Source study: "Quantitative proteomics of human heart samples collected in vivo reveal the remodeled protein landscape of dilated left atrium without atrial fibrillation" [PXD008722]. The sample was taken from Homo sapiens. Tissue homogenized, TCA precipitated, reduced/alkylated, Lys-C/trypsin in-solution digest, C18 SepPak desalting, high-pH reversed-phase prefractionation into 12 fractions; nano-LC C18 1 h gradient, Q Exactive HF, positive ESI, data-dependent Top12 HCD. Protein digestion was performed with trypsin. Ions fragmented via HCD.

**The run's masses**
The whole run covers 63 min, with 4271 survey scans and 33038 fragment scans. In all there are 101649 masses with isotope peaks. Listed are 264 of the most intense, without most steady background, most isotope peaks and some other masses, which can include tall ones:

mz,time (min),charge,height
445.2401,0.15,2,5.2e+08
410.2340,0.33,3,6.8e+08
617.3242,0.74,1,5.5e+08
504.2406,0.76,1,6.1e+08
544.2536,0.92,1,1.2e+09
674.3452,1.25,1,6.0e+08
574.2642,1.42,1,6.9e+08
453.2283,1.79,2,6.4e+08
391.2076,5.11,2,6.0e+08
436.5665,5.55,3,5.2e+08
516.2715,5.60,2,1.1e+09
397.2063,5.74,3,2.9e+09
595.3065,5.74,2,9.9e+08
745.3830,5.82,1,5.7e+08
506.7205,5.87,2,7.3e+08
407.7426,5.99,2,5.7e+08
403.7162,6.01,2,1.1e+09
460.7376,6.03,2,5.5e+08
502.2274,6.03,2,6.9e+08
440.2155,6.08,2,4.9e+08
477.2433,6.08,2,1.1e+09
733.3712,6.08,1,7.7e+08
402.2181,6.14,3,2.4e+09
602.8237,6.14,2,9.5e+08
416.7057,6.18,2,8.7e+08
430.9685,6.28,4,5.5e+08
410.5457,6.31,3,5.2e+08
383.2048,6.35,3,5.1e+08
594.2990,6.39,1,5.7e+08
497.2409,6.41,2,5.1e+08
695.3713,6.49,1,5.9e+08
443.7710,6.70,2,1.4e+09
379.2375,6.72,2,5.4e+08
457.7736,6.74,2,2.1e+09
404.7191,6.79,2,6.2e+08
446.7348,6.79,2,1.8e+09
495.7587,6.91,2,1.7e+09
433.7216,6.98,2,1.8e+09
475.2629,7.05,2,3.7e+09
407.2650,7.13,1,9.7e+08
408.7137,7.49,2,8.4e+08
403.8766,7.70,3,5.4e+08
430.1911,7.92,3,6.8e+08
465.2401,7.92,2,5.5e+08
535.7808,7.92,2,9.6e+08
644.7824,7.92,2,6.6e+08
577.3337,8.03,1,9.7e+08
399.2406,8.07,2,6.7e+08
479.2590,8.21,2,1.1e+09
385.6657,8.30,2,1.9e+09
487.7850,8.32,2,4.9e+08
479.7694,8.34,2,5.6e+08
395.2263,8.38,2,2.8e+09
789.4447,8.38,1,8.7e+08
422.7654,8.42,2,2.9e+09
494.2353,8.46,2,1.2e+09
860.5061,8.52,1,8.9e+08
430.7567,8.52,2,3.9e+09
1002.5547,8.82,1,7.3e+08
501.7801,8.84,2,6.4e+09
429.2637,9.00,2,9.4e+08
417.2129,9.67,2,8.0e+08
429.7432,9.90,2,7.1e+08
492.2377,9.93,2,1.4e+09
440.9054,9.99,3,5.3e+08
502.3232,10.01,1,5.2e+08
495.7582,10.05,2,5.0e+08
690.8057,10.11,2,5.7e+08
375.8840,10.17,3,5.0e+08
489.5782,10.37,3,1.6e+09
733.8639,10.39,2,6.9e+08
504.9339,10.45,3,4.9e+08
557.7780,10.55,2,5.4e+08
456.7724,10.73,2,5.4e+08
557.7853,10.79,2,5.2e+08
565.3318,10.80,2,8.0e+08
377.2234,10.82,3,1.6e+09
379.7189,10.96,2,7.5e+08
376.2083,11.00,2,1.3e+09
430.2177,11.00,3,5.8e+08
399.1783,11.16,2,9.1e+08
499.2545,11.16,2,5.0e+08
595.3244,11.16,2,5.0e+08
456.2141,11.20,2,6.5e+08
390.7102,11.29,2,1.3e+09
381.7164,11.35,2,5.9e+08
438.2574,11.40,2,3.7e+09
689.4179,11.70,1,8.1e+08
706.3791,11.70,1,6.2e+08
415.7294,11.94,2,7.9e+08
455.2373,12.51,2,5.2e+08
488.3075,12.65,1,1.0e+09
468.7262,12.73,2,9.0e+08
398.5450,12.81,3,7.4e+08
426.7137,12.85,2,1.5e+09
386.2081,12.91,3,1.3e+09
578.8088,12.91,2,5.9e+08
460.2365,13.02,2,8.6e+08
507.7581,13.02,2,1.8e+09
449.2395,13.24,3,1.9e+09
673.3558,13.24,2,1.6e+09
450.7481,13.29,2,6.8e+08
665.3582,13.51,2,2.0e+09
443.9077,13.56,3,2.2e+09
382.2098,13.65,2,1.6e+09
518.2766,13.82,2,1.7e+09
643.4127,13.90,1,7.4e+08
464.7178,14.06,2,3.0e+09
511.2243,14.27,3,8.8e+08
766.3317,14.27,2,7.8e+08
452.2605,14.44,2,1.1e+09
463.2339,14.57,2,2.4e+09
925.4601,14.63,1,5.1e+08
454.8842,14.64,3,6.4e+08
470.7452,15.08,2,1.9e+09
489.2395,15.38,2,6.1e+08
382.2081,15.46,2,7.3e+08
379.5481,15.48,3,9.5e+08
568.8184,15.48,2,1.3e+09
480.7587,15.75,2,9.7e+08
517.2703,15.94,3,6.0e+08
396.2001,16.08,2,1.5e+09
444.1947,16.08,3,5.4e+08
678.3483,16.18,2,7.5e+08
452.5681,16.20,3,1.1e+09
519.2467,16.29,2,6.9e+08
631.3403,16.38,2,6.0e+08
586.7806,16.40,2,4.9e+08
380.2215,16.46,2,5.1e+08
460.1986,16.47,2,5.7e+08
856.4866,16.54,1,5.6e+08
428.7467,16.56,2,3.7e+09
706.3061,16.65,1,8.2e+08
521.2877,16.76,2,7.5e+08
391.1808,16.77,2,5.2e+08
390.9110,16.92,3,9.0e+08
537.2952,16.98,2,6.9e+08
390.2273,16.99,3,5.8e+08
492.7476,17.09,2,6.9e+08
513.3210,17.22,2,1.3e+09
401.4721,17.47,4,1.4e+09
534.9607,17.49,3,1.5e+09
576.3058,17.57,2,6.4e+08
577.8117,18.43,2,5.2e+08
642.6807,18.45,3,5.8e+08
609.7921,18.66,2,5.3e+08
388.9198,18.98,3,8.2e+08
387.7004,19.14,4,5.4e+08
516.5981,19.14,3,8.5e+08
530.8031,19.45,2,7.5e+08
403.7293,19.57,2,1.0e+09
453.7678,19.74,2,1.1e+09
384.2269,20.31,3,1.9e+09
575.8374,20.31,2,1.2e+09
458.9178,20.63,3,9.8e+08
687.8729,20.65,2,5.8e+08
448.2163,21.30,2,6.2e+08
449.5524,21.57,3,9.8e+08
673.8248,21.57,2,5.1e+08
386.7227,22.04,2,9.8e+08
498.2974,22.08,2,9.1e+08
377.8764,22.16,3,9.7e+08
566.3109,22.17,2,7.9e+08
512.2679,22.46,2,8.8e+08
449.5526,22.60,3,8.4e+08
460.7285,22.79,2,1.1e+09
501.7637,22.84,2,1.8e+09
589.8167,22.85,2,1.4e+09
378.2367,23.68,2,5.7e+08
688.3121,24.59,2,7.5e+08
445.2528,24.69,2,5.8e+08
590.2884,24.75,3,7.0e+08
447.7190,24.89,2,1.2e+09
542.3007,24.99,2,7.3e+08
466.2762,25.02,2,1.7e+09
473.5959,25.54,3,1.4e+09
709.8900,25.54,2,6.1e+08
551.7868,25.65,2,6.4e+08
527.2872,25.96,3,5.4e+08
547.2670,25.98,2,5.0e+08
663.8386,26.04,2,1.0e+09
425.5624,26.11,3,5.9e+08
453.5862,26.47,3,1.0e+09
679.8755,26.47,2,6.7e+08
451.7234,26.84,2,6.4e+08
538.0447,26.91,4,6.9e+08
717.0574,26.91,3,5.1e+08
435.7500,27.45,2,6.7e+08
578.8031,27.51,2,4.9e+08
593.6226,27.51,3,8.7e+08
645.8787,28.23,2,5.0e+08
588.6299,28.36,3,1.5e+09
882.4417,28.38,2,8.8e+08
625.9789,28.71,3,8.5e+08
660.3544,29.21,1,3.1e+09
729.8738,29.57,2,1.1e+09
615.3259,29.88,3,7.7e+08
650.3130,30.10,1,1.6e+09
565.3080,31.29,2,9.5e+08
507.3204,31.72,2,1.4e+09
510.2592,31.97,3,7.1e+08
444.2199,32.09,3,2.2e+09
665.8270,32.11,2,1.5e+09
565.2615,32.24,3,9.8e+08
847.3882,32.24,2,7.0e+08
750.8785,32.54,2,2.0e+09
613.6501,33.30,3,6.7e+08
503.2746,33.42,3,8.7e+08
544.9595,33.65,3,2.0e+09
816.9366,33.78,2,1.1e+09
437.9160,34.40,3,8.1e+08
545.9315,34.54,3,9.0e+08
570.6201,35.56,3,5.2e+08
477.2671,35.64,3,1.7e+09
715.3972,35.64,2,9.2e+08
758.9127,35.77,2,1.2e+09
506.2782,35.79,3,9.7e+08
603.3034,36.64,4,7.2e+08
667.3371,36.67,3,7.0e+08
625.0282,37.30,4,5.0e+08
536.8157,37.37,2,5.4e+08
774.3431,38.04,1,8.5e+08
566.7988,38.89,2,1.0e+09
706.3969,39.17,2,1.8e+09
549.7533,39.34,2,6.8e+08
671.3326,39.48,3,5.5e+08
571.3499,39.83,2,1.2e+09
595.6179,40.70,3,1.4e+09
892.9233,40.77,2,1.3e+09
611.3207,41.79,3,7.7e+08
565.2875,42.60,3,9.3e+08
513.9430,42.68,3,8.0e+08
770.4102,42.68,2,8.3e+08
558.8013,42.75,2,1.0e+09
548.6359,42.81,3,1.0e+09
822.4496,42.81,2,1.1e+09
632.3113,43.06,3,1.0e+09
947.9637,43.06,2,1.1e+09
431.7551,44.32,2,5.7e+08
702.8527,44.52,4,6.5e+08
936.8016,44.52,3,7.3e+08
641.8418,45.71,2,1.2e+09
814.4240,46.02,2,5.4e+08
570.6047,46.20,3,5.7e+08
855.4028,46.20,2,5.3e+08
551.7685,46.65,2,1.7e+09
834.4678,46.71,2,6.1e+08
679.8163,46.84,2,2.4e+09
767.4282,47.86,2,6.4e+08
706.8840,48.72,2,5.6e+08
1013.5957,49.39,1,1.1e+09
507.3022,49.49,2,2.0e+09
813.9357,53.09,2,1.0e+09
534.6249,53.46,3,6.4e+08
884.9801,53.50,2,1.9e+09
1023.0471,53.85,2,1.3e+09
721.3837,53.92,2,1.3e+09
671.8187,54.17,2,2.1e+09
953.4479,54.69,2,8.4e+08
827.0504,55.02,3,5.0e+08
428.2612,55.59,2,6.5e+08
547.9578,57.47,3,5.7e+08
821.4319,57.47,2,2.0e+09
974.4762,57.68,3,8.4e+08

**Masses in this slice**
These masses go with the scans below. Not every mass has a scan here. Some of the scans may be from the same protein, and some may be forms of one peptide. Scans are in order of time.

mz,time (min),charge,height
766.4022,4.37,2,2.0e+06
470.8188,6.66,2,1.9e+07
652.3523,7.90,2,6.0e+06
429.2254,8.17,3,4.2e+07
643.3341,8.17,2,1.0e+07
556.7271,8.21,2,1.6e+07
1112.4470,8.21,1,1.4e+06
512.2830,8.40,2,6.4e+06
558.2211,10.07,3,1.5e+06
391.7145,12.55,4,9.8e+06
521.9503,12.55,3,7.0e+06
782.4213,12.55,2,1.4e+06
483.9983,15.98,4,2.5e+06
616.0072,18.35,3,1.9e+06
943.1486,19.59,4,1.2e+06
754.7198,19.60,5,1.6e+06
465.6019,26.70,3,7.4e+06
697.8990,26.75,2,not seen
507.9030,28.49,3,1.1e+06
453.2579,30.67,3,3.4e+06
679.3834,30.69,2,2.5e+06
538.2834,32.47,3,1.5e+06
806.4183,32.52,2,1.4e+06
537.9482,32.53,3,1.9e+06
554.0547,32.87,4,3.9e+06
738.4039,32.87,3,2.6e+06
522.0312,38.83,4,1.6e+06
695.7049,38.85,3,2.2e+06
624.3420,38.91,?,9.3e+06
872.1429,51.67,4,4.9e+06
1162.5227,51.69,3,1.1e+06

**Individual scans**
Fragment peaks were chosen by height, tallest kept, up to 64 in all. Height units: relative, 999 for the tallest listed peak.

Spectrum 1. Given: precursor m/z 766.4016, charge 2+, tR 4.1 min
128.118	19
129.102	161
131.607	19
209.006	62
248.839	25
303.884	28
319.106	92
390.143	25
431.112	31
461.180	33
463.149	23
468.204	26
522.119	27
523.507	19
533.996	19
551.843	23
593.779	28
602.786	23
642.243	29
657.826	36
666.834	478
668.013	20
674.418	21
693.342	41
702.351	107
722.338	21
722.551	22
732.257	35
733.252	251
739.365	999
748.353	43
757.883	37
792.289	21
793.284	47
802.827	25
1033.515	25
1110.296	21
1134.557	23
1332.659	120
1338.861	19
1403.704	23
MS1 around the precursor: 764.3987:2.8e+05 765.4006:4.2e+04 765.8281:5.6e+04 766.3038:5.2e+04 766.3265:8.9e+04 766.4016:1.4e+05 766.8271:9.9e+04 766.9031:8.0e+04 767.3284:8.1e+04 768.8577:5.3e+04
Hits: unknown

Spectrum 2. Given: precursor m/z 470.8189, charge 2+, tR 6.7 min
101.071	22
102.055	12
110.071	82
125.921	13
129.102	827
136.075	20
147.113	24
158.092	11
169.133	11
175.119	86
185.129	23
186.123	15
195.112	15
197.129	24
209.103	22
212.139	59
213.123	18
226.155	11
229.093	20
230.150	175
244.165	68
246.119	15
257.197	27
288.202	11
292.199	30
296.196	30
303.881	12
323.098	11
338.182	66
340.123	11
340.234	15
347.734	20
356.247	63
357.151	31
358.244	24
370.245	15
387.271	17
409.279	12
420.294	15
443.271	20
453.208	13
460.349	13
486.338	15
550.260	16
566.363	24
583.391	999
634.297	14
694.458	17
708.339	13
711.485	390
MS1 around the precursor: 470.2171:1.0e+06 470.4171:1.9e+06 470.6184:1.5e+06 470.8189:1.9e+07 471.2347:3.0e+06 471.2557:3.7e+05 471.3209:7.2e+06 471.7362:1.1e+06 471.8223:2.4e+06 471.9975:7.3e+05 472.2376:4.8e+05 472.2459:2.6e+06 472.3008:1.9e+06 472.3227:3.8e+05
Hits:
#1 TKKPVVIR	high, 99%
Ions assigned: 158.09 is y1-NH3, 169.13 is int. PV-CO, 175.12 is y1, 197.13 is int. PV, 212.14 is b2-H2O, 213.12 is b2-NH3, 226.16 is int. KP, 230.15 is b2, 257.20 is int. KK, 288.20 is y2, 292.20 is y5^2, 296.20 is int. PVV, 340.23 is b3-H2O, 347.73 is y6-NH3^2, 356.25 is y6^2, 358.24 is b3, 370.25 is y3-NH3, 387.27 is y3, 409.28 is int. PVVI, 420.29 is y7^2, 486.34 is y4, 566.36 is y5-NH3, 583.39 is y5, 694.46 is y6-NH3, 711.49 is y6

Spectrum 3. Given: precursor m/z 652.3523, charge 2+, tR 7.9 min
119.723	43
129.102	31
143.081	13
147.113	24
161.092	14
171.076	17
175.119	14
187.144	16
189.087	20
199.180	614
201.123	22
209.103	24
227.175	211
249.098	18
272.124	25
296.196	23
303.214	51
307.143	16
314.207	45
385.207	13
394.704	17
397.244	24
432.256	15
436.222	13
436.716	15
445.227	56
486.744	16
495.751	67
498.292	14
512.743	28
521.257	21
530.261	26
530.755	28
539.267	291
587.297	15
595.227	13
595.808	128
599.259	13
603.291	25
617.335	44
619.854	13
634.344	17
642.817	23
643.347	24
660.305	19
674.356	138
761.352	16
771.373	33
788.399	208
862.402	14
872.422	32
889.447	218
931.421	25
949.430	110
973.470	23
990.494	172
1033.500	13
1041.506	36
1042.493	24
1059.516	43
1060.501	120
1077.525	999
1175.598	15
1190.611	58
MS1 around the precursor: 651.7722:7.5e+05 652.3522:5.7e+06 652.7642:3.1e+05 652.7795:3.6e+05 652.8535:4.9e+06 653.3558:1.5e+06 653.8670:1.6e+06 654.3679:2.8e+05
Hits:
#1 IISTTNGGQERK	high, 99%
Ions assigned: 129.10 is y1-H2O, 147.11 is y1, 161.09 is int. ST-CO, 171.08 is int. ST-H2O, 189.09 is int. ST, 199.18 is a2, 201.12 is int. IS, 227.18 is b2, 296.20 is b3-H2O, 303.21 is y2, 314.21 is b3, 394.70 is y7^2, 397.24 is b4-H2O, 432.26 is y3, 436.22 is y8-H2O^2, 436.72 is y8-NH3^2, 445.23 is y8^2, 486.74 is y9-H2O^2, 495.75 is y9^2, 498.29 is b5-H2O, 530.26 is y10-H2O^2, 530.76 is y10-NH3^2, 539.27 is y10^2, 587.30 is y11-NH3^2, 595.81 is y11^2, 617.34 is y5, 643.35 is p-H2O^2, 674.36 is y6, 771.37 is y7-NH3, 788.40 is y7, 872.42 is y8-NH3, 889.45 is y8, 973.47 is y9-NH3, 990.49 is y9, 1059.52 is y10-H2O, 1060.50 is y10-NH3, 1077.53 is y10, 1190.61 is y11

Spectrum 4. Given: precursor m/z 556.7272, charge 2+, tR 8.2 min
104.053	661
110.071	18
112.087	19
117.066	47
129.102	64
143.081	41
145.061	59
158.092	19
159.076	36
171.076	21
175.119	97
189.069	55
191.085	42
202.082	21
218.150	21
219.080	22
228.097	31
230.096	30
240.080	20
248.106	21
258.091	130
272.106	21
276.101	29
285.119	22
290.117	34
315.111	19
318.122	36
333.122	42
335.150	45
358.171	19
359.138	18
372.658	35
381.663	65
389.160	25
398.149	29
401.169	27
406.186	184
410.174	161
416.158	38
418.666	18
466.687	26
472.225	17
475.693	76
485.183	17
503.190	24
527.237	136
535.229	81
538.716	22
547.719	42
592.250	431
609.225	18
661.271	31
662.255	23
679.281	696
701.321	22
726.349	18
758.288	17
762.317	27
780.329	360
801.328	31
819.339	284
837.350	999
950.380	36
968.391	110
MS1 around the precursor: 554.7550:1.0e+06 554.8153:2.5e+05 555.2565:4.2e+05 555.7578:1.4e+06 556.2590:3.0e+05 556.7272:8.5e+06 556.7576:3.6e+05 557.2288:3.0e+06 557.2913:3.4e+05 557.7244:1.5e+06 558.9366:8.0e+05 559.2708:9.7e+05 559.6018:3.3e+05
Hits:
#1 GSMGTSGEAC(+57.02)R	high, 99%
Ions assigned: 104.05 is immonium M, 112.09 is immonium R-NH3, 117.07 is a2, 145.06 is b2, 158.09 is y1-NH3, 159.08 is int. GT, 175.12 is y1, 189.07 is int. MG, 191.09 is int. SM-CO, 219.08 is int. SM, 248.11 is a3, 258.09 is b3-H2O, 272.11 is int. MGT-H2O, 276.10 is b3, 290.12 is int. MGT, 315.11 is b4-H2O, 318.12 is y2-NH3, 333.12 is b4, 335.15 is y2, 381.66 is y7-H2O^2, 389.16 is y3-NH3, 406.19 is y3, 410.17 is y8-H2O^2, 416.16 is b5-H2O, 475.69 is y9-H2O^2, 503.19 is b6-H2O, 535.23 is y4, 547.72 is p-H2O^2, 592.25 is y5, 661.27 is y6-H2O, 662.26 is y6-NH3, 679.28 is y6, 762.32 is y7-H2O, 780.33 is y7, 819.34 is y8-H2O, 837.35 is y8, 950.38 is y9-H2O, 968.39 is y9

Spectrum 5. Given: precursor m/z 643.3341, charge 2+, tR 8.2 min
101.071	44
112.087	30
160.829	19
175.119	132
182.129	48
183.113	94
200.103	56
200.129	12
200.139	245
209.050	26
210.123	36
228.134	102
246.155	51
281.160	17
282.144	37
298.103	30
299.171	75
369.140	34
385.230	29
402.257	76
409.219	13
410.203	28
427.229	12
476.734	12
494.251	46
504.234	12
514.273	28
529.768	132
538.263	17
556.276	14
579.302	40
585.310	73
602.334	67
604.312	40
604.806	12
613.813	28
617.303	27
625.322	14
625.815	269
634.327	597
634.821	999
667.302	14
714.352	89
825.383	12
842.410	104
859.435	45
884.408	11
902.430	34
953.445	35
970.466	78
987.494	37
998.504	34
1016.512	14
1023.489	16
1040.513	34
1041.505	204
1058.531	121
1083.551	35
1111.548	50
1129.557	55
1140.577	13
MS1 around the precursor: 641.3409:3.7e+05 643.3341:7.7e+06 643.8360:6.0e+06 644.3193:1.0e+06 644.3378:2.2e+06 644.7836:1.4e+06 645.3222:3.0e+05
Hits:
#1 QVAQQEAERAR	high, 99%
Ions assigned: 101.07 is a1, 112.09 is immonium R-NH3, 175.12 is y1, 200.10 is int. AQ, 200.14 is a2, 210.12 is b2-H2O, 228.13 is b2, 246.16 is y2, 281.16 is b3-H2O, 282.14 is b3-NH3, 299.17 is b3, 385.23 is y3-NH3, 402.26 is y3, 409.22 is b4-H2O, 410.20 is b4-NH3, 427.23 is b4, 494.25 is y8^2, 514.27 is y4-NH3, 529.77 is y9^2, 538.26 is b5-NH3, 556.28 is b10^2, 579.30 is y10^2, 585.31 is y5-NH3, 602.33 is y5, 634.33 is p-H2O^2, 634.82 is p-NH3^2, 667.30 is b6-NH3, 714.35 is y6-NH3, 842.41 is y7-NH3, 859.44 is y7, 884.41 is b8, 970.47 is y8-NH3, 987.49 is y8, 1023.49 is b9-NH3, 1040.51 is b9, 1041.51 is y9-NH3, 1058.53 is y9, 1083.55 is a10, 1111.55 is b10, 1140.58 is y10-NH3

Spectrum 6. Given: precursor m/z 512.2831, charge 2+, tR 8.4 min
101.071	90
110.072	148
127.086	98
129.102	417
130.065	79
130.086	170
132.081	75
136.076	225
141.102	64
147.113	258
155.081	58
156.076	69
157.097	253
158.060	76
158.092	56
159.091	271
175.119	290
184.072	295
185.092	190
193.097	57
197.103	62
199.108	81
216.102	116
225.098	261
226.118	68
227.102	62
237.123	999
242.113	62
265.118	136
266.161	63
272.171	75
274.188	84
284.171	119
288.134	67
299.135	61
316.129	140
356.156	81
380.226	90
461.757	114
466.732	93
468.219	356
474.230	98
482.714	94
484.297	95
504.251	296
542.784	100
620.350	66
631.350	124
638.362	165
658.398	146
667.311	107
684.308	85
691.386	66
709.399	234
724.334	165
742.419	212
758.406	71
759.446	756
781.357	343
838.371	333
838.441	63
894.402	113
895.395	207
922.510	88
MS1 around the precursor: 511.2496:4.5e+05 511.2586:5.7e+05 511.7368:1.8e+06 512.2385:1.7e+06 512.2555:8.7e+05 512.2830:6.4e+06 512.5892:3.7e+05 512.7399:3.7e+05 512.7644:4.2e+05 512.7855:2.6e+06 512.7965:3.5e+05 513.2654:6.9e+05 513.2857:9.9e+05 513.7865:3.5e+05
Hits:
#1 TYTLRNQK	fairly high, 95%
Ions assigned: 101.07 is immonium Q, 129.10 is y1-H2O, 130.09 is y1-NH3, 136.08 is immonium Y, 147.11 is y1, 237.12 is a2, 265.12 is b2, 380.23 is y6^2, 461.76 is y7^2, 658.40 is y5, 742.42 is y6-NH3, 759.45 is y6, 922.51 is y7

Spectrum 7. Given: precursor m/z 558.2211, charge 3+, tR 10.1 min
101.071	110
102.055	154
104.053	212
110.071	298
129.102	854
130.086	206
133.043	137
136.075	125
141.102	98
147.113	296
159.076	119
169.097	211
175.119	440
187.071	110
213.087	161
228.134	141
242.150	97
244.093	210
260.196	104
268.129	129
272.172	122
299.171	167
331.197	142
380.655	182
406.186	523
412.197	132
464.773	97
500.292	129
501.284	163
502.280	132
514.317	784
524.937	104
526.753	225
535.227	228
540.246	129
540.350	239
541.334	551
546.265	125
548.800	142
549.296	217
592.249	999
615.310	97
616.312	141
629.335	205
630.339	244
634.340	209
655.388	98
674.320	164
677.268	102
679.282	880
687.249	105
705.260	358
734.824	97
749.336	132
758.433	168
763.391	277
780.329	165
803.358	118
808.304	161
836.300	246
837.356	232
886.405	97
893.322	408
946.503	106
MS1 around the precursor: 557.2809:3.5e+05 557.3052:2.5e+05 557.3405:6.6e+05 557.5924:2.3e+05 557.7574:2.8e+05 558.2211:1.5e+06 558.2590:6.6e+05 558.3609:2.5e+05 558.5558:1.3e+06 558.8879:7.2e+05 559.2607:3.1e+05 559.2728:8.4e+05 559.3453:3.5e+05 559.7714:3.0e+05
Relative to scan 4, this peptide measures about 560.20 Da heavier. Recurring here: that scan's y1, y3, y4, y5, y6, y7 and y8. Shifted by that mass: that scan's b2 to 705.26 (b6 here), b3 to 836.30 (b7 here), b4 to 893.32 (b8 here).
Hits:
#1 C(+57.02)DERGSMGTSGEAC(+57.02)R	high, 99%
Ions assigned: 102.06 is immonium E, 104.05 is immonium M, 133.04 is a1, 175.12 is y1, 406.19 is y3, 535.23 is y4, 592.25 is y5, 677.27 is a6, 679.28 is y6, 687.25 is b6-H2O, 705.26 is b6, 780.33 is y7, 808.30 is a7, 836.30 is b7, 837.36 is y8, 893.32 is b8

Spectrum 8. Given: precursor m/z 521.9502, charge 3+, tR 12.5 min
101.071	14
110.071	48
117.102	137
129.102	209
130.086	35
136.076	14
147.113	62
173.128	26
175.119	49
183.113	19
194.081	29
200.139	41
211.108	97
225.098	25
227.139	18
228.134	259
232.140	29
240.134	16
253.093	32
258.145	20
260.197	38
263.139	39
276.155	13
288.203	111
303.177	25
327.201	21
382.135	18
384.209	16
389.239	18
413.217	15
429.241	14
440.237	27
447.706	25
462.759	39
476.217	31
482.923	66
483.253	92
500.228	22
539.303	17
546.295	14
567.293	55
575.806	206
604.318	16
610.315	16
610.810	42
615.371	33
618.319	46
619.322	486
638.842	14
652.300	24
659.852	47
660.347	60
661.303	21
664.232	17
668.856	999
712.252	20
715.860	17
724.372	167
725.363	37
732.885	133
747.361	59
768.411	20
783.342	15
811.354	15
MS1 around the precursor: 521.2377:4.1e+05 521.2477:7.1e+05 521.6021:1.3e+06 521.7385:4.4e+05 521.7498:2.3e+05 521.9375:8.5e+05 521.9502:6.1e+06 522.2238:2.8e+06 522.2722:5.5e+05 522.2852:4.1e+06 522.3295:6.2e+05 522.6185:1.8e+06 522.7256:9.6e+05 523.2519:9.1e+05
Hits:
#1 VQVSPERTQVHAGR	high, 99%
Ions assigned: 101.07 is immonium Q, 110.07 is immonium H, 175.12 is y1, 200.14 is a2, 211.11 is b2-NH3, 228.13 is b2, 232.14 is y2, 303.18 is y3, 327.20 is b3, 413.22 is y11^3, 440.24 is y4, 462.76 is y8^2, 539.30 is y5, 567.29 is y10-NH3^2, 575.81 is y10^2, 610.32 is y11-H2O^2, 610.81 is y11-NH3^2, 619.32 is y11^2, 659.85 is y12-H2O^2, 660.35 is y12-NH3^2, 668.86 is y12^2, 724.37 is y13-NH3^2, 732.89 is y13^2, 768.41 is y7

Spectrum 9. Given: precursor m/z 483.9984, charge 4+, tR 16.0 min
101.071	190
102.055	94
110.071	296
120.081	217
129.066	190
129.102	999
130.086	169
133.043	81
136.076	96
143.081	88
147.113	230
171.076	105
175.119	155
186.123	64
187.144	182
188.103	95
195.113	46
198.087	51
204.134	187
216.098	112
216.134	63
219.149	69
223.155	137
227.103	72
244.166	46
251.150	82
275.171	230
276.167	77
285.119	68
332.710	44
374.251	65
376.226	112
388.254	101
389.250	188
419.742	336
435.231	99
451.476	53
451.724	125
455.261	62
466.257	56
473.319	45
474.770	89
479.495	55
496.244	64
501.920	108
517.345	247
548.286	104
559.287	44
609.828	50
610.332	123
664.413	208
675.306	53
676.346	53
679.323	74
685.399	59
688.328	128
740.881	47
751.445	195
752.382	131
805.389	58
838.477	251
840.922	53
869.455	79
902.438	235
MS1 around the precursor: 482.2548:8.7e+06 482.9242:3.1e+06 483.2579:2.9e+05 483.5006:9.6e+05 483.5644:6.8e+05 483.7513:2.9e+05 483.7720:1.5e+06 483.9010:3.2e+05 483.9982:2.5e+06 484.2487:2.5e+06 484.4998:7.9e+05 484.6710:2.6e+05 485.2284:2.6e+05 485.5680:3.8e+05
Hits:
#1 NTTIKEESKPEQC(+57.02)LAGK	high, 99%
Ions assigned: 101.07 is immonium Q, 102.06 is immonium E, 129.10 is y1-H2O, 130.09 is y1-NH3, 133.04 is immonium C(cam), 147.11 is y1, 186.12 is y2-H2O, 188.10 is a2, 198.09 is b2-H2O, 204.13 is y2, 216.10 is b2, 275.17 is y3, 388.25 is y4, 451.72 is y8^2, 479.50 is p-H2O^4, 501.92 is y13^3, 548.29 is y5, 559.29 is y10^2, 676.35 is y6, 679.32 is y12-H2O^2, 688.33 is y12^2, 752.38 is y13^2, 805.39 is y7, 902.44 is y8

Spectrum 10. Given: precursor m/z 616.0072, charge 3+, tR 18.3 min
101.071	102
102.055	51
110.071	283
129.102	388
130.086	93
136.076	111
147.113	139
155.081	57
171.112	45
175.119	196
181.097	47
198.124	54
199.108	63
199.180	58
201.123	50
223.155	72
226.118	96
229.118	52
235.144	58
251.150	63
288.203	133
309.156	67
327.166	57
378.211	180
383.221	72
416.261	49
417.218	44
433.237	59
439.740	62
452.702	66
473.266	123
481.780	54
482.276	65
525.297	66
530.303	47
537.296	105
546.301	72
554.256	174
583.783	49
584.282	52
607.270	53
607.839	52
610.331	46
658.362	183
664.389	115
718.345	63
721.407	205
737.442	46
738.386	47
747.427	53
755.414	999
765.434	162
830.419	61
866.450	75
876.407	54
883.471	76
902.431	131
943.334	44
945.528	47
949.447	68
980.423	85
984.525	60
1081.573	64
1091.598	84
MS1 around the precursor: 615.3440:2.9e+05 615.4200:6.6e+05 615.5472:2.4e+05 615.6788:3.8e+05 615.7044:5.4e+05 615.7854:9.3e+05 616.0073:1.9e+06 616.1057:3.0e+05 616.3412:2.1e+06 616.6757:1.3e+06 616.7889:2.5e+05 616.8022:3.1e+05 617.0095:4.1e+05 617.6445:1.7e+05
Hits:
#1 LLSRGHTPTQPGALNQR	high, 99%
Ions assigned: 101.07 is immonium Q, 110.07 is immonium H, 155.08 is int. PG, 171.11 is int. TP-CO, 175.12 is y1, 181.10 is int. TP-H2O, 198.12 is int. QP-CO, 199.11 is int. TP, 199.18 is a2, 201.12 is int. LS, 226.12 is int. QP, 309.16 is int. PTQ-H2O, 327.17 is int. PTQ, 378.21 is y7^2, 383.22 is b7^2, 417.22 is y3, 473.27 is b9-H2O^2, 482.28 is b9^2, 530.30 is y4, 537.30 is b10-H2O^2, 546.30 is b10^2, 610.33 is p-NH3^3, 658.36 is y6, 664.39 is b6, 737.44 is a7, 738.39 is y7-NH3, 747.43 is b7-H2O, 755.41 is y7, 765.43 is b7, 866.45 is y8-NH3, 883.47 is y8, 945.53 is b9-H2O, 984.53 is y9, 1081.57 is y10, 1091.60 is b10

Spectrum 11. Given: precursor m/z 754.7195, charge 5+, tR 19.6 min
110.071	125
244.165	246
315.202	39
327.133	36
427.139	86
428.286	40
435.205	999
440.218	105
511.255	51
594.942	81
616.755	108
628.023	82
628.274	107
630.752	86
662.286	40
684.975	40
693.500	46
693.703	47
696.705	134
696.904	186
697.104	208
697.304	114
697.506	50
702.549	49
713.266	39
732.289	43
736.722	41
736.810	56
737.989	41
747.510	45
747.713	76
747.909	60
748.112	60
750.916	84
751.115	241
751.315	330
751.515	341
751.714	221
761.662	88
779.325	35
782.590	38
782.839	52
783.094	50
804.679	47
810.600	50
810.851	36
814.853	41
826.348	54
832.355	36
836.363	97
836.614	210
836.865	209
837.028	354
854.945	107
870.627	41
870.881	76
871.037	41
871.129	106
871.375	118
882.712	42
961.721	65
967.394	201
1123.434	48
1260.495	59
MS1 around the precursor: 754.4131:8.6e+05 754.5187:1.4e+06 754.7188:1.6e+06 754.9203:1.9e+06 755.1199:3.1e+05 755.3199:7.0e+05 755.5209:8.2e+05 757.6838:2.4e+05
Hits:
#1 C(+57.02)EHSQALHC(+57.02)HPEAC(+57.02)GPDATC(+57.02)VNRPDGRGYTC(+57.02)R at M+1	fairly high, 85%
#2 something else	very low, 15%
Ions assigned: 110.07 is immonium H, 427.14 is b3, 435.21 is y7^2, 594.94 is y15^3, 630.75 is b10^2, 696.71 is y30^5, 696.90 is y30^5 isotope, 697.10 is y30^5 2nd isotope, 697.30 is y30^5 3rd isotope, 713.27 is b6, 737.99 is y19^3, 750.92 is p-H2O^5, 751.12 is p-NH3^5, 751.32 is p-NH3^5 isotope, 751.52 is p-NH3^5 2nd isotope, 751.71 is p-NH3^5 3rd isotope, 761.66 is y20^3, 779.33 is b13^2, 804.68 is y21^3, 826.35 is b7, 837.03 is y22^3, 882.71 is y23^3, 967.39 is b25^3, 1123.43 is b9, 1260.50 is b10

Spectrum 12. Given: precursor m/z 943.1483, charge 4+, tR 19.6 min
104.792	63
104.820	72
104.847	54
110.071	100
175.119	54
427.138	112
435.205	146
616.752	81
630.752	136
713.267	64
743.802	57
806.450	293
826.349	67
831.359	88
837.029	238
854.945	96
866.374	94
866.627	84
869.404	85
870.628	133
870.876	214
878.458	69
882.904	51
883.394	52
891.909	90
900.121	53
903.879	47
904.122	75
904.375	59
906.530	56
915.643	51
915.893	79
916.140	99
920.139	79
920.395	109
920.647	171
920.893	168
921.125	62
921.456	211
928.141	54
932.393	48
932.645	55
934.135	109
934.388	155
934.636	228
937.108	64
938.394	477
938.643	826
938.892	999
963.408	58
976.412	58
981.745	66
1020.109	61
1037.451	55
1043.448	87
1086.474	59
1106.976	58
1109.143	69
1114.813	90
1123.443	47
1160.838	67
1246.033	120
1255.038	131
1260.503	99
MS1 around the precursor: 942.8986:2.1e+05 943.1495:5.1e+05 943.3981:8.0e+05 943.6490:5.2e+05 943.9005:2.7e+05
Hits:
#1 C(+57.02)EHSQALHC(+57.02)HPEAC(+57.02)GPDATC(+57.02)VNRPDGRGYTC(+57.02)R at M+1	fairly high, 90%
Ions assigned: 110.07 is immonium H, 175.12 is y1, 427.14 is b3, 435.21 is y7^2, 630.75 is b10^2, 713.27 is b6, 743.80 is b12^2, 826.35 is b7, 837.03 is y22^3, 869.40 is y7, 870.63 is y30^4, 870.88 is y30^4 isotope, 882.90 is y15-H2O^2, 883.39 is y15-NH3^2, 891.91 is y15^2, 938.39 is p-H2O^4, 938.64 is p-NH3^4, 938.89 is p-NH3^4 isotope, 963.41 is b8, 981.75 is y25^3, 1114.81 is y29^3, 1123.44 is b9, 1246.03 is y22-H2O^2, 1255.04 is y22^2, 1260.50 is b10

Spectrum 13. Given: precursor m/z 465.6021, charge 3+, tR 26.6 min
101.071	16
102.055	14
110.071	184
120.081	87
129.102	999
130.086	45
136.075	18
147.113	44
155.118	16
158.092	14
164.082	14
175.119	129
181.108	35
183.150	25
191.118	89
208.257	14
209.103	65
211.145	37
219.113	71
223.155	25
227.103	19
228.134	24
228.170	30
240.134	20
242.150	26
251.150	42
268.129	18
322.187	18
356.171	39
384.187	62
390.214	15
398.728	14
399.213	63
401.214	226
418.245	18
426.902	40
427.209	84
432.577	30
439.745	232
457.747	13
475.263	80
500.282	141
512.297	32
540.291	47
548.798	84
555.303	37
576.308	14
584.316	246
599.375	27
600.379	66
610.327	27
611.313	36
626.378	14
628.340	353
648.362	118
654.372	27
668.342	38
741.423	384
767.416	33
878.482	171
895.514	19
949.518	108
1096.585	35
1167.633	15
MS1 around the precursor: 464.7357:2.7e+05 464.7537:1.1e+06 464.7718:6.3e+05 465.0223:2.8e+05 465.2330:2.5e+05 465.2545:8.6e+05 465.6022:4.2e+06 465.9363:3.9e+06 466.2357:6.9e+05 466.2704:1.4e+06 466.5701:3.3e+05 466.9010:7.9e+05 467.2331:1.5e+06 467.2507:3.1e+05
Hits:
#1 VKAFAHLQVPER	high, 99%
Ions assigned: 101.07 is immonium Q, 102.06 is immonium E, 110.07 is immonium H, 120.08 is immonium F, 158.09 is y1-NH3, 175.12 is y1, 181.11 is int. AH-CO, 191.12 is int. AF-CO, 209.10 is int. AH, 211.15 is b2-NH3, 219.11 is int. AF, 223.16 is int. HL-CO, 227.10 is int. PE, 228.13 is int. QV, 228.17 is b2, 242.15 is int. LQ, 251.15 is int. HL, 322.19 is int. AHL, 356.17 is int. FAH, 384.19 is y3-NH3, 401.21 is y3, 418.25 is int. KAFA, 427.21 is int. AFAH, 432.58 is y11^3, 439.75 is y7^2, 475.26 is y8^2, 500.28 is y4, 548.80 is y9^2, 584.32 is y10^2, 610.33 is y5-H2O, 611.31 is y5-NH3, 626.38 is a6, 628.34 is y5, 648.36 is y11^2, 654.37 is b6, 741.42 is y6, 878.48 is y7, 895.51 is b8, 949.52 is y8, 1096.59 is y9, 1167.63 is y10

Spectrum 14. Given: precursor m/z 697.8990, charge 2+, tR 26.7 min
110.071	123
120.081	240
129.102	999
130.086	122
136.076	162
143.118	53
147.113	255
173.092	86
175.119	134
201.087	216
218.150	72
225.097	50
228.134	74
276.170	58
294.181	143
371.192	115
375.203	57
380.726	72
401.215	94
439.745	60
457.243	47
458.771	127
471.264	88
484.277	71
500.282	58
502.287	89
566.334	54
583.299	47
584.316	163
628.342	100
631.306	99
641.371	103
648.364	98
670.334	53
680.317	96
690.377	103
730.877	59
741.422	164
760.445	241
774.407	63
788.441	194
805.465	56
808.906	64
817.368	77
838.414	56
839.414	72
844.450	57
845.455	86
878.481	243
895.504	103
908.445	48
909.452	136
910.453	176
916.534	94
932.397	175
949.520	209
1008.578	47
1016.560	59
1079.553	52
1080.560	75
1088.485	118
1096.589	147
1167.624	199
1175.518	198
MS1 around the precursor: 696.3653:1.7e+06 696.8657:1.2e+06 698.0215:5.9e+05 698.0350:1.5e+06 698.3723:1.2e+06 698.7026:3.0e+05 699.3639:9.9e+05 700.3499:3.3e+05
Same neutral mass as scan 13, at another charge and at about the same time. Recurring here: scan 13's y6, y7, y7^2, y8, y9, y10, y10^2 and y11^2.
Hits:
#1 VKAFAHLQVPER	high, 99%
Ions assigned: 110.07 is immonium H, 120.08 is immonium F, 175.12 is y1, 401.22 is y3, 439.75 is y7^2, 500.28 is y4, 584.32 is y10^2, 628.34 is y5, 648.36 is y11^2, 741.42 is y6, 878.48 is y7, 949.52 is y8, 1079.55 is y9-NH3, 1096.59 is y9, 1167.62 is y10
Probable co-eluting peptide: AEIGIAM(+15.99)GSGTAVAK (2+), giving 147.11 is y1, 201.09 is b2, 218.15 is y2, 371.19 is b4, 484.28 is b5, 690.38 is y8, 908.45 is y10

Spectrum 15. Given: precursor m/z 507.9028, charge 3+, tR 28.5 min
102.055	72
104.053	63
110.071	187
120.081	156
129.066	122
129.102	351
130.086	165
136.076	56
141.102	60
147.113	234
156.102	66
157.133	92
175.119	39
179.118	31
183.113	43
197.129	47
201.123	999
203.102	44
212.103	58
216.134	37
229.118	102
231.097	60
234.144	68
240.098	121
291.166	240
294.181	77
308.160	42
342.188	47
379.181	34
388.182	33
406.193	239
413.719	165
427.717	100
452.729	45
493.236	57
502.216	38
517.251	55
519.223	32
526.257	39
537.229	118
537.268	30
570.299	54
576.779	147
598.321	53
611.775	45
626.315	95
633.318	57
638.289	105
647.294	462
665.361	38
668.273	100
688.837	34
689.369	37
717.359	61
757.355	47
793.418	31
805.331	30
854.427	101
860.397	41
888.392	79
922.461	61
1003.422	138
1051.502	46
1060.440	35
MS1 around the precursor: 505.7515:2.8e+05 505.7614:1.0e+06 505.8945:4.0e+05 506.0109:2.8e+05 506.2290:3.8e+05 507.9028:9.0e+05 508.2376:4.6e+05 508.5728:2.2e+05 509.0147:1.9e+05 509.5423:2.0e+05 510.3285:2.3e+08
Hits:
#1 DIANRFHMMN(+0.98)GSK	high, 99%
Ions assigned: 104.05 is immonium M, 110.07 is immonium H, 120.08 is immonium F, 129.10 is y1-H2O, 130.09 is y1-NH3, 147.11 is y1, 201.12 is a2, 216.13 is y2-H2O, 229.12 is b2, 234.14 is y2, 291.17 is y3, 342.19 is int. ANR, 388.18 is y4-H2O, 406.19 is y4, 427.72 is b7^2, 493.24 is b8^2, 519.22 is y5-H2O, 537.23 is y5, 570.30 is b5, 611.78 is y10^2, 638.29 is y11-H2O^2, 647.29 is y11^2, 668.27 is y6, 805.33 is y7, 854.43 is b7

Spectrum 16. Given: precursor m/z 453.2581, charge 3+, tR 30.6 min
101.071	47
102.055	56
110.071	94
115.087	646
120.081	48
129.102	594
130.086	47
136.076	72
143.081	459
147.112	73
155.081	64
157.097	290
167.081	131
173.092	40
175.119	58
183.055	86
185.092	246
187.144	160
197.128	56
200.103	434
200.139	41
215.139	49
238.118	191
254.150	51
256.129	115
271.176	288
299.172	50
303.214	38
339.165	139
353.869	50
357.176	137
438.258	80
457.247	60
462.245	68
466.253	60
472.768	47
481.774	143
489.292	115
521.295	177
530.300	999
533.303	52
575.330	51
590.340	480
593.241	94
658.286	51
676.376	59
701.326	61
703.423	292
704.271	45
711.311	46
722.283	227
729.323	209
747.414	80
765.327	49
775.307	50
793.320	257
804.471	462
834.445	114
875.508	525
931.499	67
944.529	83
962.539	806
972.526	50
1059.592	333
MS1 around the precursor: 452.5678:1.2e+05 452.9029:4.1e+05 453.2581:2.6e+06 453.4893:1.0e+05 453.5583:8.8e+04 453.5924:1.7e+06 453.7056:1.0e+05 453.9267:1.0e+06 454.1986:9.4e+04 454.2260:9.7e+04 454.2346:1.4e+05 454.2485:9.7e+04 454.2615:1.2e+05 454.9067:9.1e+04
Hits:
#1 AAGVPSATITWRK	high, 99%
Ions assigned: 115.09 is a2, 129.10 is y1-H2O, 130.09 is y1-NH3, 143.08 is b2, 147.11 is y1, 155.08 is int. AT-H2O, 157.10 is int. GV, 167.08 is int. PS-H2O, 173.09 is int. AT, 185.09 is int. PS, 187.14 is int. TI-CO, 197.13 is int. VP, 200.10 is b3, 215.14 is int. TI, 238.12 is int. PSA-H2O, 254.15 is int. GVP, 256.13 is int. PSA, 271.18 is a4, 299.17 is b4, 303.21 is y2, 357.18 is int. PSAT, 438.26 is y7^2, 472.77 is y8-H2O^2, 481.77 is y8^2, 489.29 is y3, 521.30 is y9-H2O^2, 530.30 is y9^2, 590.34 is y4, 703.42 is y5, 804.47 is y6, 875.51 is y7, 944.53 is y8-H2O, 962.54 is y8, 1059.59 is y9

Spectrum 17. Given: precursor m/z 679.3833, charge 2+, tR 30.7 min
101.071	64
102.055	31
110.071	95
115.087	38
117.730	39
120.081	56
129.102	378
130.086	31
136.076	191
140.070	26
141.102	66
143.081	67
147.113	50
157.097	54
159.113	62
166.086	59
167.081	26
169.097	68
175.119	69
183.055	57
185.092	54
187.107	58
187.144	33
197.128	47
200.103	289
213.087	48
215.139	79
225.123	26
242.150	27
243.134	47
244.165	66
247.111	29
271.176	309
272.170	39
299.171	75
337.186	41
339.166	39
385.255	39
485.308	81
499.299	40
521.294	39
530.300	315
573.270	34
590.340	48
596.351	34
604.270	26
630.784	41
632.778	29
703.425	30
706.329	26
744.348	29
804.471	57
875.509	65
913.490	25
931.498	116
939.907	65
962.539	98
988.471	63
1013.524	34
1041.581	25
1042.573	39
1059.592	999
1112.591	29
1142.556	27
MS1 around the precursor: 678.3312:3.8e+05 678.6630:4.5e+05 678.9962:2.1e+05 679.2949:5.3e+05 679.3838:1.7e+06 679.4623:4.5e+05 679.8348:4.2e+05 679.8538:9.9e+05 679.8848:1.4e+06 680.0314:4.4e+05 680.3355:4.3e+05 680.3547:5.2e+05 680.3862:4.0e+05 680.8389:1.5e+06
The same neutral mass as scan 16, at another charge and at about the same time. Recurring here: scan 16's y1, y4, y5, y6, y7, y8, y9 and y9^2.
Hits:
#1 AAGVPSATITWRK	high, 99%
Ions assigned: 115.09 is a2, 129.10 is y1-H2O, 130.09 is y1-NH3, 143.08 is b2, 147.11 is y1, 157.10 is int. GV, 167.08 is int. PS-H2O, 185.09 is int. PS, 187.14 is int. TI-CO, 197.13 is int. VP, 200.10 is b3, 215.14 is int. TI, 271.18 is a4, 299.17 is b4, 521.29 is y9-H2O^2, 530.30 is y9^2, 590.34 is y4, 703.43 is y5, 804.47 is y6, 875.51 is y7, 962.54 is y8, 1041.58 is y9-H2O, 1042.57 is y9-NH3, 1059.59 is y9

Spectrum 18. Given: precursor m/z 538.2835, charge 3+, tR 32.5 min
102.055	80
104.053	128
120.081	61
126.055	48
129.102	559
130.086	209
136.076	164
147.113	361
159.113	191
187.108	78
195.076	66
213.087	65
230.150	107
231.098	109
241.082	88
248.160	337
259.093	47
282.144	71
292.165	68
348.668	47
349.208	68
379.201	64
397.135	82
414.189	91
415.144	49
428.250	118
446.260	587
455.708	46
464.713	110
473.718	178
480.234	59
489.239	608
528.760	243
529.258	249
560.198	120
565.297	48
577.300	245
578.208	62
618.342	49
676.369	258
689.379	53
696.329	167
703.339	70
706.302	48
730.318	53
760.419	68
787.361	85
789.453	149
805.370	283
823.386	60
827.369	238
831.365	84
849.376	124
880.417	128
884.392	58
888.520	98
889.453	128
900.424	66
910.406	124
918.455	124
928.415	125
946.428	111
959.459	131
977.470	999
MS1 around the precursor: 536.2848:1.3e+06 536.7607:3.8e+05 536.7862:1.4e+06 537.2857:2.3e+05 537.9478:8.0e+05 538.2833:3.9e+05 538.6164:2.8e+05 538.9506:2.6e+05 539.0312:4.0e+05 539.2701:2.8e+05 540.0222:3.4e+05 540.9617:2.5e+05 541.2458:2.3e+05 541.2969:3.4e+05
Hits:
#1 EESSYKVIVMPTTK at M+1	high, 99%
Ions assigned: 102.06 is a1, 104.05 is immonium M, 129.10 is y1-H2O, 130.09 is y1-NH3, 136.08 is immonium Y, 147.11 is y1, 230.15 is y2-H2O, 231.10 is a2, 241.08 is b2-H2O, 248.16 is y2, 259.09 is b2, 349.21 is y3, 415.14 is b4-H2O, 428.25 is y4-H2O, 446.26 is y4, 577.30 is y5, 578.21 is b5-H2O, 676.37 is y6, 706.30 is b6-H2O, 789.45 is y7, 805.37 is b7-H2O, 823.39 is b7, 888.52 is y8, 918.46 is b8-H2O

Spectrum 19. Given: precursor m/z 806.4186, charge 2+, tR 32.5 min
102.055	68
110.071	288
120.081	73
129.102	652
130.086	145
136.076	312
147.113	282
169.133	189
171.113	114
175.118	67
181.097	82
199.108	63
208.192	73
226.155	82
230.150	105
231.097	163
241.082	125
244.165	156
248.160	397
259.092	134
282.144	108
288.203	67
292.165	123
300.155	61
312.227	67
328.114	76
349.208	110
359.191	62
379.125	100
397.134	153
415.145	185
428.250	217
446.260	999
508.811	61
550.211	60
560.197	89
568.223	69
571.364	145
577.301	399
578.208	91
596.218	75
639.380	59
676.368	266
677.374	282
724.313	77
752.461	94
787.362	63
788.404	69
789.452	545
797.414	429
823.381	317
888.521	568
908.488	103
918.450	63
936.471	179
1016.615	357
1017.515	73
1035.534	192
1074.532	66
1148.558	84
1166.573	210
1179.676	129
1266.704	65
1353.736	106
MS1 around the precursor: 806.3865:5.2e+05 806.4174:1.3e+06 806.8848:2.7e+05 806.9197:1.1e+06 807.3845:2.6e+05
Hits:
#1 EESSYKVIVMPTTK	high, 99%
Ions assigned: 102.06 is a1, 129.10 is y1-H2O, 130.09 is y1-NH3, 136.08 is immonium Y, 147.11 is y1, 171.11 is int. PT-CO, 181.10 is int. PT-H2O, 199.11 is int. PT, 230.15 is y2-H2O, 231.10 is a2, 241.08 is b2-H2O, 248.16 is y2, 259.09 is b2, 282.14 is int. PTT-H2O, 292.17 is int. YK, 300.16 is int. PTT, 312.23 is int. VIV, 328.11 is b3-H2O, 349.21 is y3, 415.15 is b4-H2O, 428.25 is y4-H2O, 446.26 is y4, 508.81 is y9^2, 568.22 is a5, 577.30 is y5, 578.21 is b5-H2O, 596.22 is b5, 676.37 is y6, 677.37 is y12^2, 724.31 is b6, 789.45 is y7, 797.41 is p-H2O^2, 823.38 is b7, 888.52 is y8, 918.45 is b8-H2O, 936.47 is b8, 1016.62 is y9, 1017.52 is b9-H2O, 1035.53 is b9, 1148.56 is b10-H2O, 1166.57 is b10, 1179.68 is y10, 1266.70 is y11, 1353.74 is y12

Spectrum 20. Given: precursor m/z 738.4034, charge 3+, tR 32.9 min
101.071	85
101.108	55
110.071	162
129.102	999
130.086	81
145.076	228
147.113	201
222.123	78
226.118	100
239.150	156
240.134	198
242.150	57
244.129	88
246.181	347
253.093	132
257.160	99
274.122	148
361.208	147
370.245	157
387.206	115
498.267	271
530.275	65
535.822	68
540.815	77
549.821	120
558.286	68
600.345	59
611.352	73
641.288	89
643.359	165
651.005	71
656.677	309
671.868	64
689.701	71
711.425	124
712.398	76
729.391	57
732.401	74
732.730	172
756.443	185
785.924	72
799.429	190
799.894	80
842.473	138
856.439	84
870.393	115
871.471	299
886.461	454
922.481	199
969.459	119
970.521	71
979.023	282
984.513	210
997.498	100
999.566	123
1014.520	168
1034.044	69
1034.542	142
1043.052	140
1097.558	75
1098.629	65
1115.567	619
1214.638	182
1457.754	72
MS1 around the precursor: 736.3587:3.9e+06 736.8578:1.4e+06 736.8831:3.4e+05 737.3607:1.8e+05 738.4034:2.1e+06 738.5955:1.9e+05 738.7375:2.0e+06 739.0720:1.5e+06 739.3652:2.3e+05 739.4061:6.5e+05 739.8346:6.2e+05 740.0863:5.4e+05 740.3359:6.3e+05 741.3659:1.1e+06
Hits:
#1 KQIC(+57.02)ILDKVTQSSTIHDVK	high, 99%
Ions assigned: 101.07 is immonium Q, 101.11 is a1, 110.07 is immonium H, 129.10 is y1-H2O, 130.09 is y1-NH3, 147.11 is y1, 239.15 is b2-H2O, 240.13 is b2-NH3, 242.15 is int. QI, 244.13 is int. DK, 246.18 is y2, 253.09 is int. HD, 257.16 is b2, 274.12 is int. IC(+57.02), 361.21 is y3, 370.25 is b3, 387.21 is int. IC(+57.02)I, 498.27 is y4, 530.28 is b4, 540.82 is b9-H2O^2, 549.82 is b9^2, 558.29 is y10^2, 600.35 is b10^2, 611.35 is y5, 643.36 is b5, 671.87 is y12^2, 712.40 is y6, 732.40 is p-H2O^3, 732.73 is p-NH3^3, 756.44 is b6, 785.92 is y14^2, 799.43 is y7, 842.47 is y15^2, 871.47 is b7, 886.46 is y8, 922.48 is y16^2, 979.02 is y17^2, 984.51 is b17^2, 997.50 is y9-NH3, 999.57 is b8, 1014.52 is y9, 1034.04 is b18^2, 1034.54 is y18-NH3^2, 1043.05 is y18^2, 1097.56 is y10-H2O, 1098.63 is b9, 1115.57 is y10, 1214.64 is y11, 1457.75 is y13

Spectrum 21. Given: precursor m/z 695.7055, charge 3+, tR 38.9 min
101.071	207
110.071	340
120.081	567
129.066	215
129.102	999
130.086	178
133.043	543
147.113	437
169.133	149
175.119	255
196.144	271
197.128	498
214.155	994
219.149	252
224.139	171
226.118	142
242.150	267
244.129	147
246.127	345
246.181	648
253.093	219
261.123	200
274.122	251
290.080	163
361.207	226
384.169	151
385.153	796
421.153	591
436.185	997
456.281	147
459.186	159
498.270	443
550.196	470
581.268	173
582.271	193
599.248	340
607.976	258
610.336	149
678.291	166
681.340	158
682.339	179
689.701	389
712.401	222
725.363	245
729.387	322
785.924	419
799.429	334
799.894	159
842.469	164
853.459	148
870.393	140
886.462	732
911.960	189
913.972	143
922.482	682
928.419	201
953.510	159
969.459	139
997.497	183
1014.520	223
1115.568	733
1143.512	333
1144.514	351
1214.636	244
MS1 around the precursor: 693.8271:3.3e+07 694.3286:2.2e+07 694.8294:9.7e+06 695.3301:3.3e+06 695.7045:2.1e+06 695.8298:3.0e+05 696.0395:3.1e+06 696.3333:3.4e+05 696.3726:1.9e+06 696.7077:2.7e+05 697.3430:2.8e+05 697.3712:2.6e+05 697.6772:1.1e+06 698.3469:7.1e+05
Compared with scan 20, this peptide measures about 128.09 Da lighter. Recurring here: scan 20's y7, y8, y9, y10, y11, y14^2, y15^2 and y16^2. Moved by the same mass: scan 20's b3 to 242.15 (b2 here).
Hits:
#1 QIC(+57.02)ILDKVTQSSTIHDVK	high, 99%
Ions assigned: 101.07 is a1, 110.07 is immonium H, 129.10 is y1-H2O, 130.09 is y1-NH3, 133.04 is immonium C(cam), 147.11 is y1, 214.16 is a2, 224.14 is b2-H2O, 242.15 is b2, 244.13 is int. DK, 246.13 is int. IC(+57.02)-CO, 246.18 is y2, 253.09 is int. HD, 274.12 is int. IC(+57.02), 361.21 is y3, 384.17 is b3-H2O, 385.15 is b3-NH3, 456.28 is int. LDKV, 498.27 is y4, 610.34 is b5-H2O, 689.70 is p-H2O^3, 712.40 is y6, 725.36 is b6-H2O, 729.39 is y13^2, 785.92 is y14^2, 799.43 is y7, 842.47 is y15^2, 853.46 is b7-H2O, 886.46 is y8, 911.96 is b16-NH3^2, 913.97 is y16-NH3^2, 922.48 is y16^2, 953.51 is b8-NH3, 997.50 is y9-NH3, 1014.52 is y9, 1115.57 is y10, 1214.64 is y11

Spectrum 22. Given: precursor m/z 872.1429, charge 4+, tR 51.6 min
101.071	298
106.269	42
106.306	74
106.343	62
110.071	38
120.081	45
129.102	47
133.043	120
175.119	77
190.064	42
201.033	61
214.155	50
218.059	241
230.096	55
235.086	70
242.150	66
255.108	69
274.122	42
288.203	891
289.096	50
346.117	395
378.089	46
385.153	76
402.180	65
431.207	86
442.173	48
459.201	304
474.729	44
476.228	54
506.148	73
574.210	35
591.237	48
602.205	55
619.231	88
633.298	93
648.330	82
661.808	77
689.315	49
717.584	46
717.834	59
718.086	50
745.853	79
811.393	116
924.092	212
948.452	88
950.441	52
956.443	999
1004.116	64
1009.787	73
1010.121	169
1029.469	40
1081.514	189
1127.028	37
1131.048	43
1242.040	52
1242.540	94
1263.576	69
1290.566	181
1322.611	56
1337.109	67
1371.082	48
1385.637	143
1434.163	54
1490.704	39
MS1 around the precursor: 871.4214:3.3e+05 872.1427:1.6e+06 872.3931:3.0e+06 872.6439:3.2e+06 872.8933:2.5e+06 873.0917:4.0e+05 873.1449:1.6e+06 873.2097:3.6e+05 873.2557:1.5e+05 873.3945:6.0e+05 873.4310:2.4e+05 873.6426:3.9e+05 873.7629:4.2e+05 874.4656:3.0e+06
Hits:
#1 GC(+57.02)QLC(+57.02)PPFGSEGFREIC(+57.02)PAGPGYHYSASDLR	high, 99%
Ions assigned: 101.07 is immonium Q, 110.07 is immonium H, 120.08 is immonium F, 133.04 is immonium C(cam), 175.12 is y1, 190.06 is a2, 214.16 is int. QL-CO, 218.06 is b2, 242.15 is int. QL, 274.12 is int. LC(+57.02), 288.20 is y2, 289.10 is int. C(+57.02)Q, 346.12 is b3, 402.18 is int. C(+57.02)QL, 431.21 is a4, 442.17 is b4-NH3, 459.20 is b4, 474.73 is y8^2, 591.24 is a5, 602.21 is b5-NH3, 619.23 is b5, 633.30 is y11^2, 648.33 is y6, 661.81 is y12^2, 745.85 is y14^2, 811.39 is y7, 924.09 is y25^3, 948.45 is y8, 956.44 is y26^3, 1009.79 is y27^3, 1010.12 is y27^3 isotope, 1127.03 is y20^2, 1263.58 is y23^2, 1322.61 is y12, 1337.11 is y24^2, 1385.64 is y25^2, 1434.16 is y26^2, 1490.70 is y14

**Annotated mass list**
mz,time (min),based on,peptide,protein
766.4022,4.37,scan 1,no label,-
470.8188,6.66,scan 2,TKKPVVIR,IARS2
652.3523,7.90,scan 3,IISTTNGGQERK,MAOB
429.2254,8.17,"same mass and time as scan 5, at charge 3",QVAQQEAERAR,PHB1
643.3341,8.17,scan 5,QVAQQEAERAR,PHB1
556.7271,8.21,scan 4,GSMGTSGEAC(+57.02)R,HSPG2
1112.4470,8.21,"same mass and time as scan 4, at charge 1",GSMGTSGEAC(+57.02)R,HSPG2
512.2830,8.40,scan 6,TYTLRNQK,MAOB
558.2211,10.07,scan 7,C(+57.02)DERGSMGTSGEAC(+57.02)R,HSPG2
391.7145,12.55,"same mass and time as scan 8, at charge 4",VQVSPERTQVHAGR,HSPG2
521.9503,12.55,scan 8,VQVSPERTQVHAGR,HSPG2
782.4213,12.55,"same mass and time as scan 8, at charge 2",VQVSPERTQVHAGR,HSPG2
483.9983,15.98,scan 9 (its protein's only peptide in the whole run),NTTIKEESKPEQC(+57.02)LAGK,LPIN1 (rests on one peptide)
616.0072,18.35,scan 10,LLSRGHTPTQPGALNQR,HSPG2
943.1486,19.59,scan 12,C(+57.02)EHSQALHC(+57.02)HPEAC(+57.02)GPDATC(+57.02)VNRPDGRGYTC(+57.02)R at M+1,HSPG2
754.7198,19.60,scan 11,C(+57.02)EHSQALHC(+57.02)HPEAC(+57.02)GPDATC(+57.02)VNRPDGRGYTC(+57.02)R at M+1,HSPG2
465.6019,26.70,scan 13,VKAFAHLQVPER,HSPG2
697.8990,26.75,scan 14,VKAFAHLQVPER,HSPG2
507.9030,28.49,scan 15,DIANRFHMMN(+0.98)GSK,IARS2
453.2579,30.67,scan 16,AAGVPSATITWRK,HSPG2
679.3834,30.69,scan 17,AAGVPSATITWRK,HSPG2
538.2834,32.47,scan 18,EESSYKVIVMPTTK at M+1,IARS2
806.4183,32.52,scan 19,EESSYKVIVMPTTK,IARS2
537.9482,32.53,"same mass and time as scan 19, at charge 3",EESSYKVIVMPTTK,IARS2
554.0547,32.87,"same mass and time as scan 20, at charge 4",KQIC(+57.02)ILDKVTQSSTIHDVK,TECRL
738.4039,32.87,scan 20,KQIC(+57.02)ILDKVTQSSTIHDVK,TECRL
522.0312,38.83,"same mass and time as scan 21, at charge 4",QIC(+57.02)ILDKVTQSSTIHDVK,TECRL
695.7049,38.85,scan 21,QIC(+57.02)ILDKVTQSSTIHDVK,TECRL
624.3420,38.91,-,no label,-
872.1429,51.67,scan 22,GC(+57.02)QLC(+57.02)PPFGSEGFREIC(+57.02)PAGPGYHYSASDLR,LTBP4
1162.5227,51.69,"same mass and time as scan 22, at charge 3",GC(+57.02)QLC(+57.02)PPFGSEGFREIC(+57.02)PAGPGYHYSASDLR,LTBP4

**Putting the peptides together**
- Scans 2, 15, 18 and 19: 3 peptides of Isoleucine--tRNA ligase, mitochondrial (IARS2, Q9NSE4). These scans cover residues 134-146, 469-476 and 971-984 of its 1012 residues.
- Scans 3 and 6: 2 peptides of Amine oxidase [flavin-containing] B (MAOB, P27338). These scans cover residues 43-50 and 198-209 of its 520 residues.
- Scans 4, 7, 8, 10, 11, 12, 13, 14, 16 and 17: 7 peptides of Basement membrane-specific heparan sulfate proteoglycan core protein (HSPG2, P98160). These scans cover residues 644-660, 879-893, 1958-1971, 1979-1991, 3650-3661 and 3880-3911 of its 4391 residues.
- Scans 20 and 21: 2 peptides of Trans-2,3-enoyl-CoA reductase-like (TECRL, Q5HYJ1). These scans cover residues 71-89 of its 363 residues.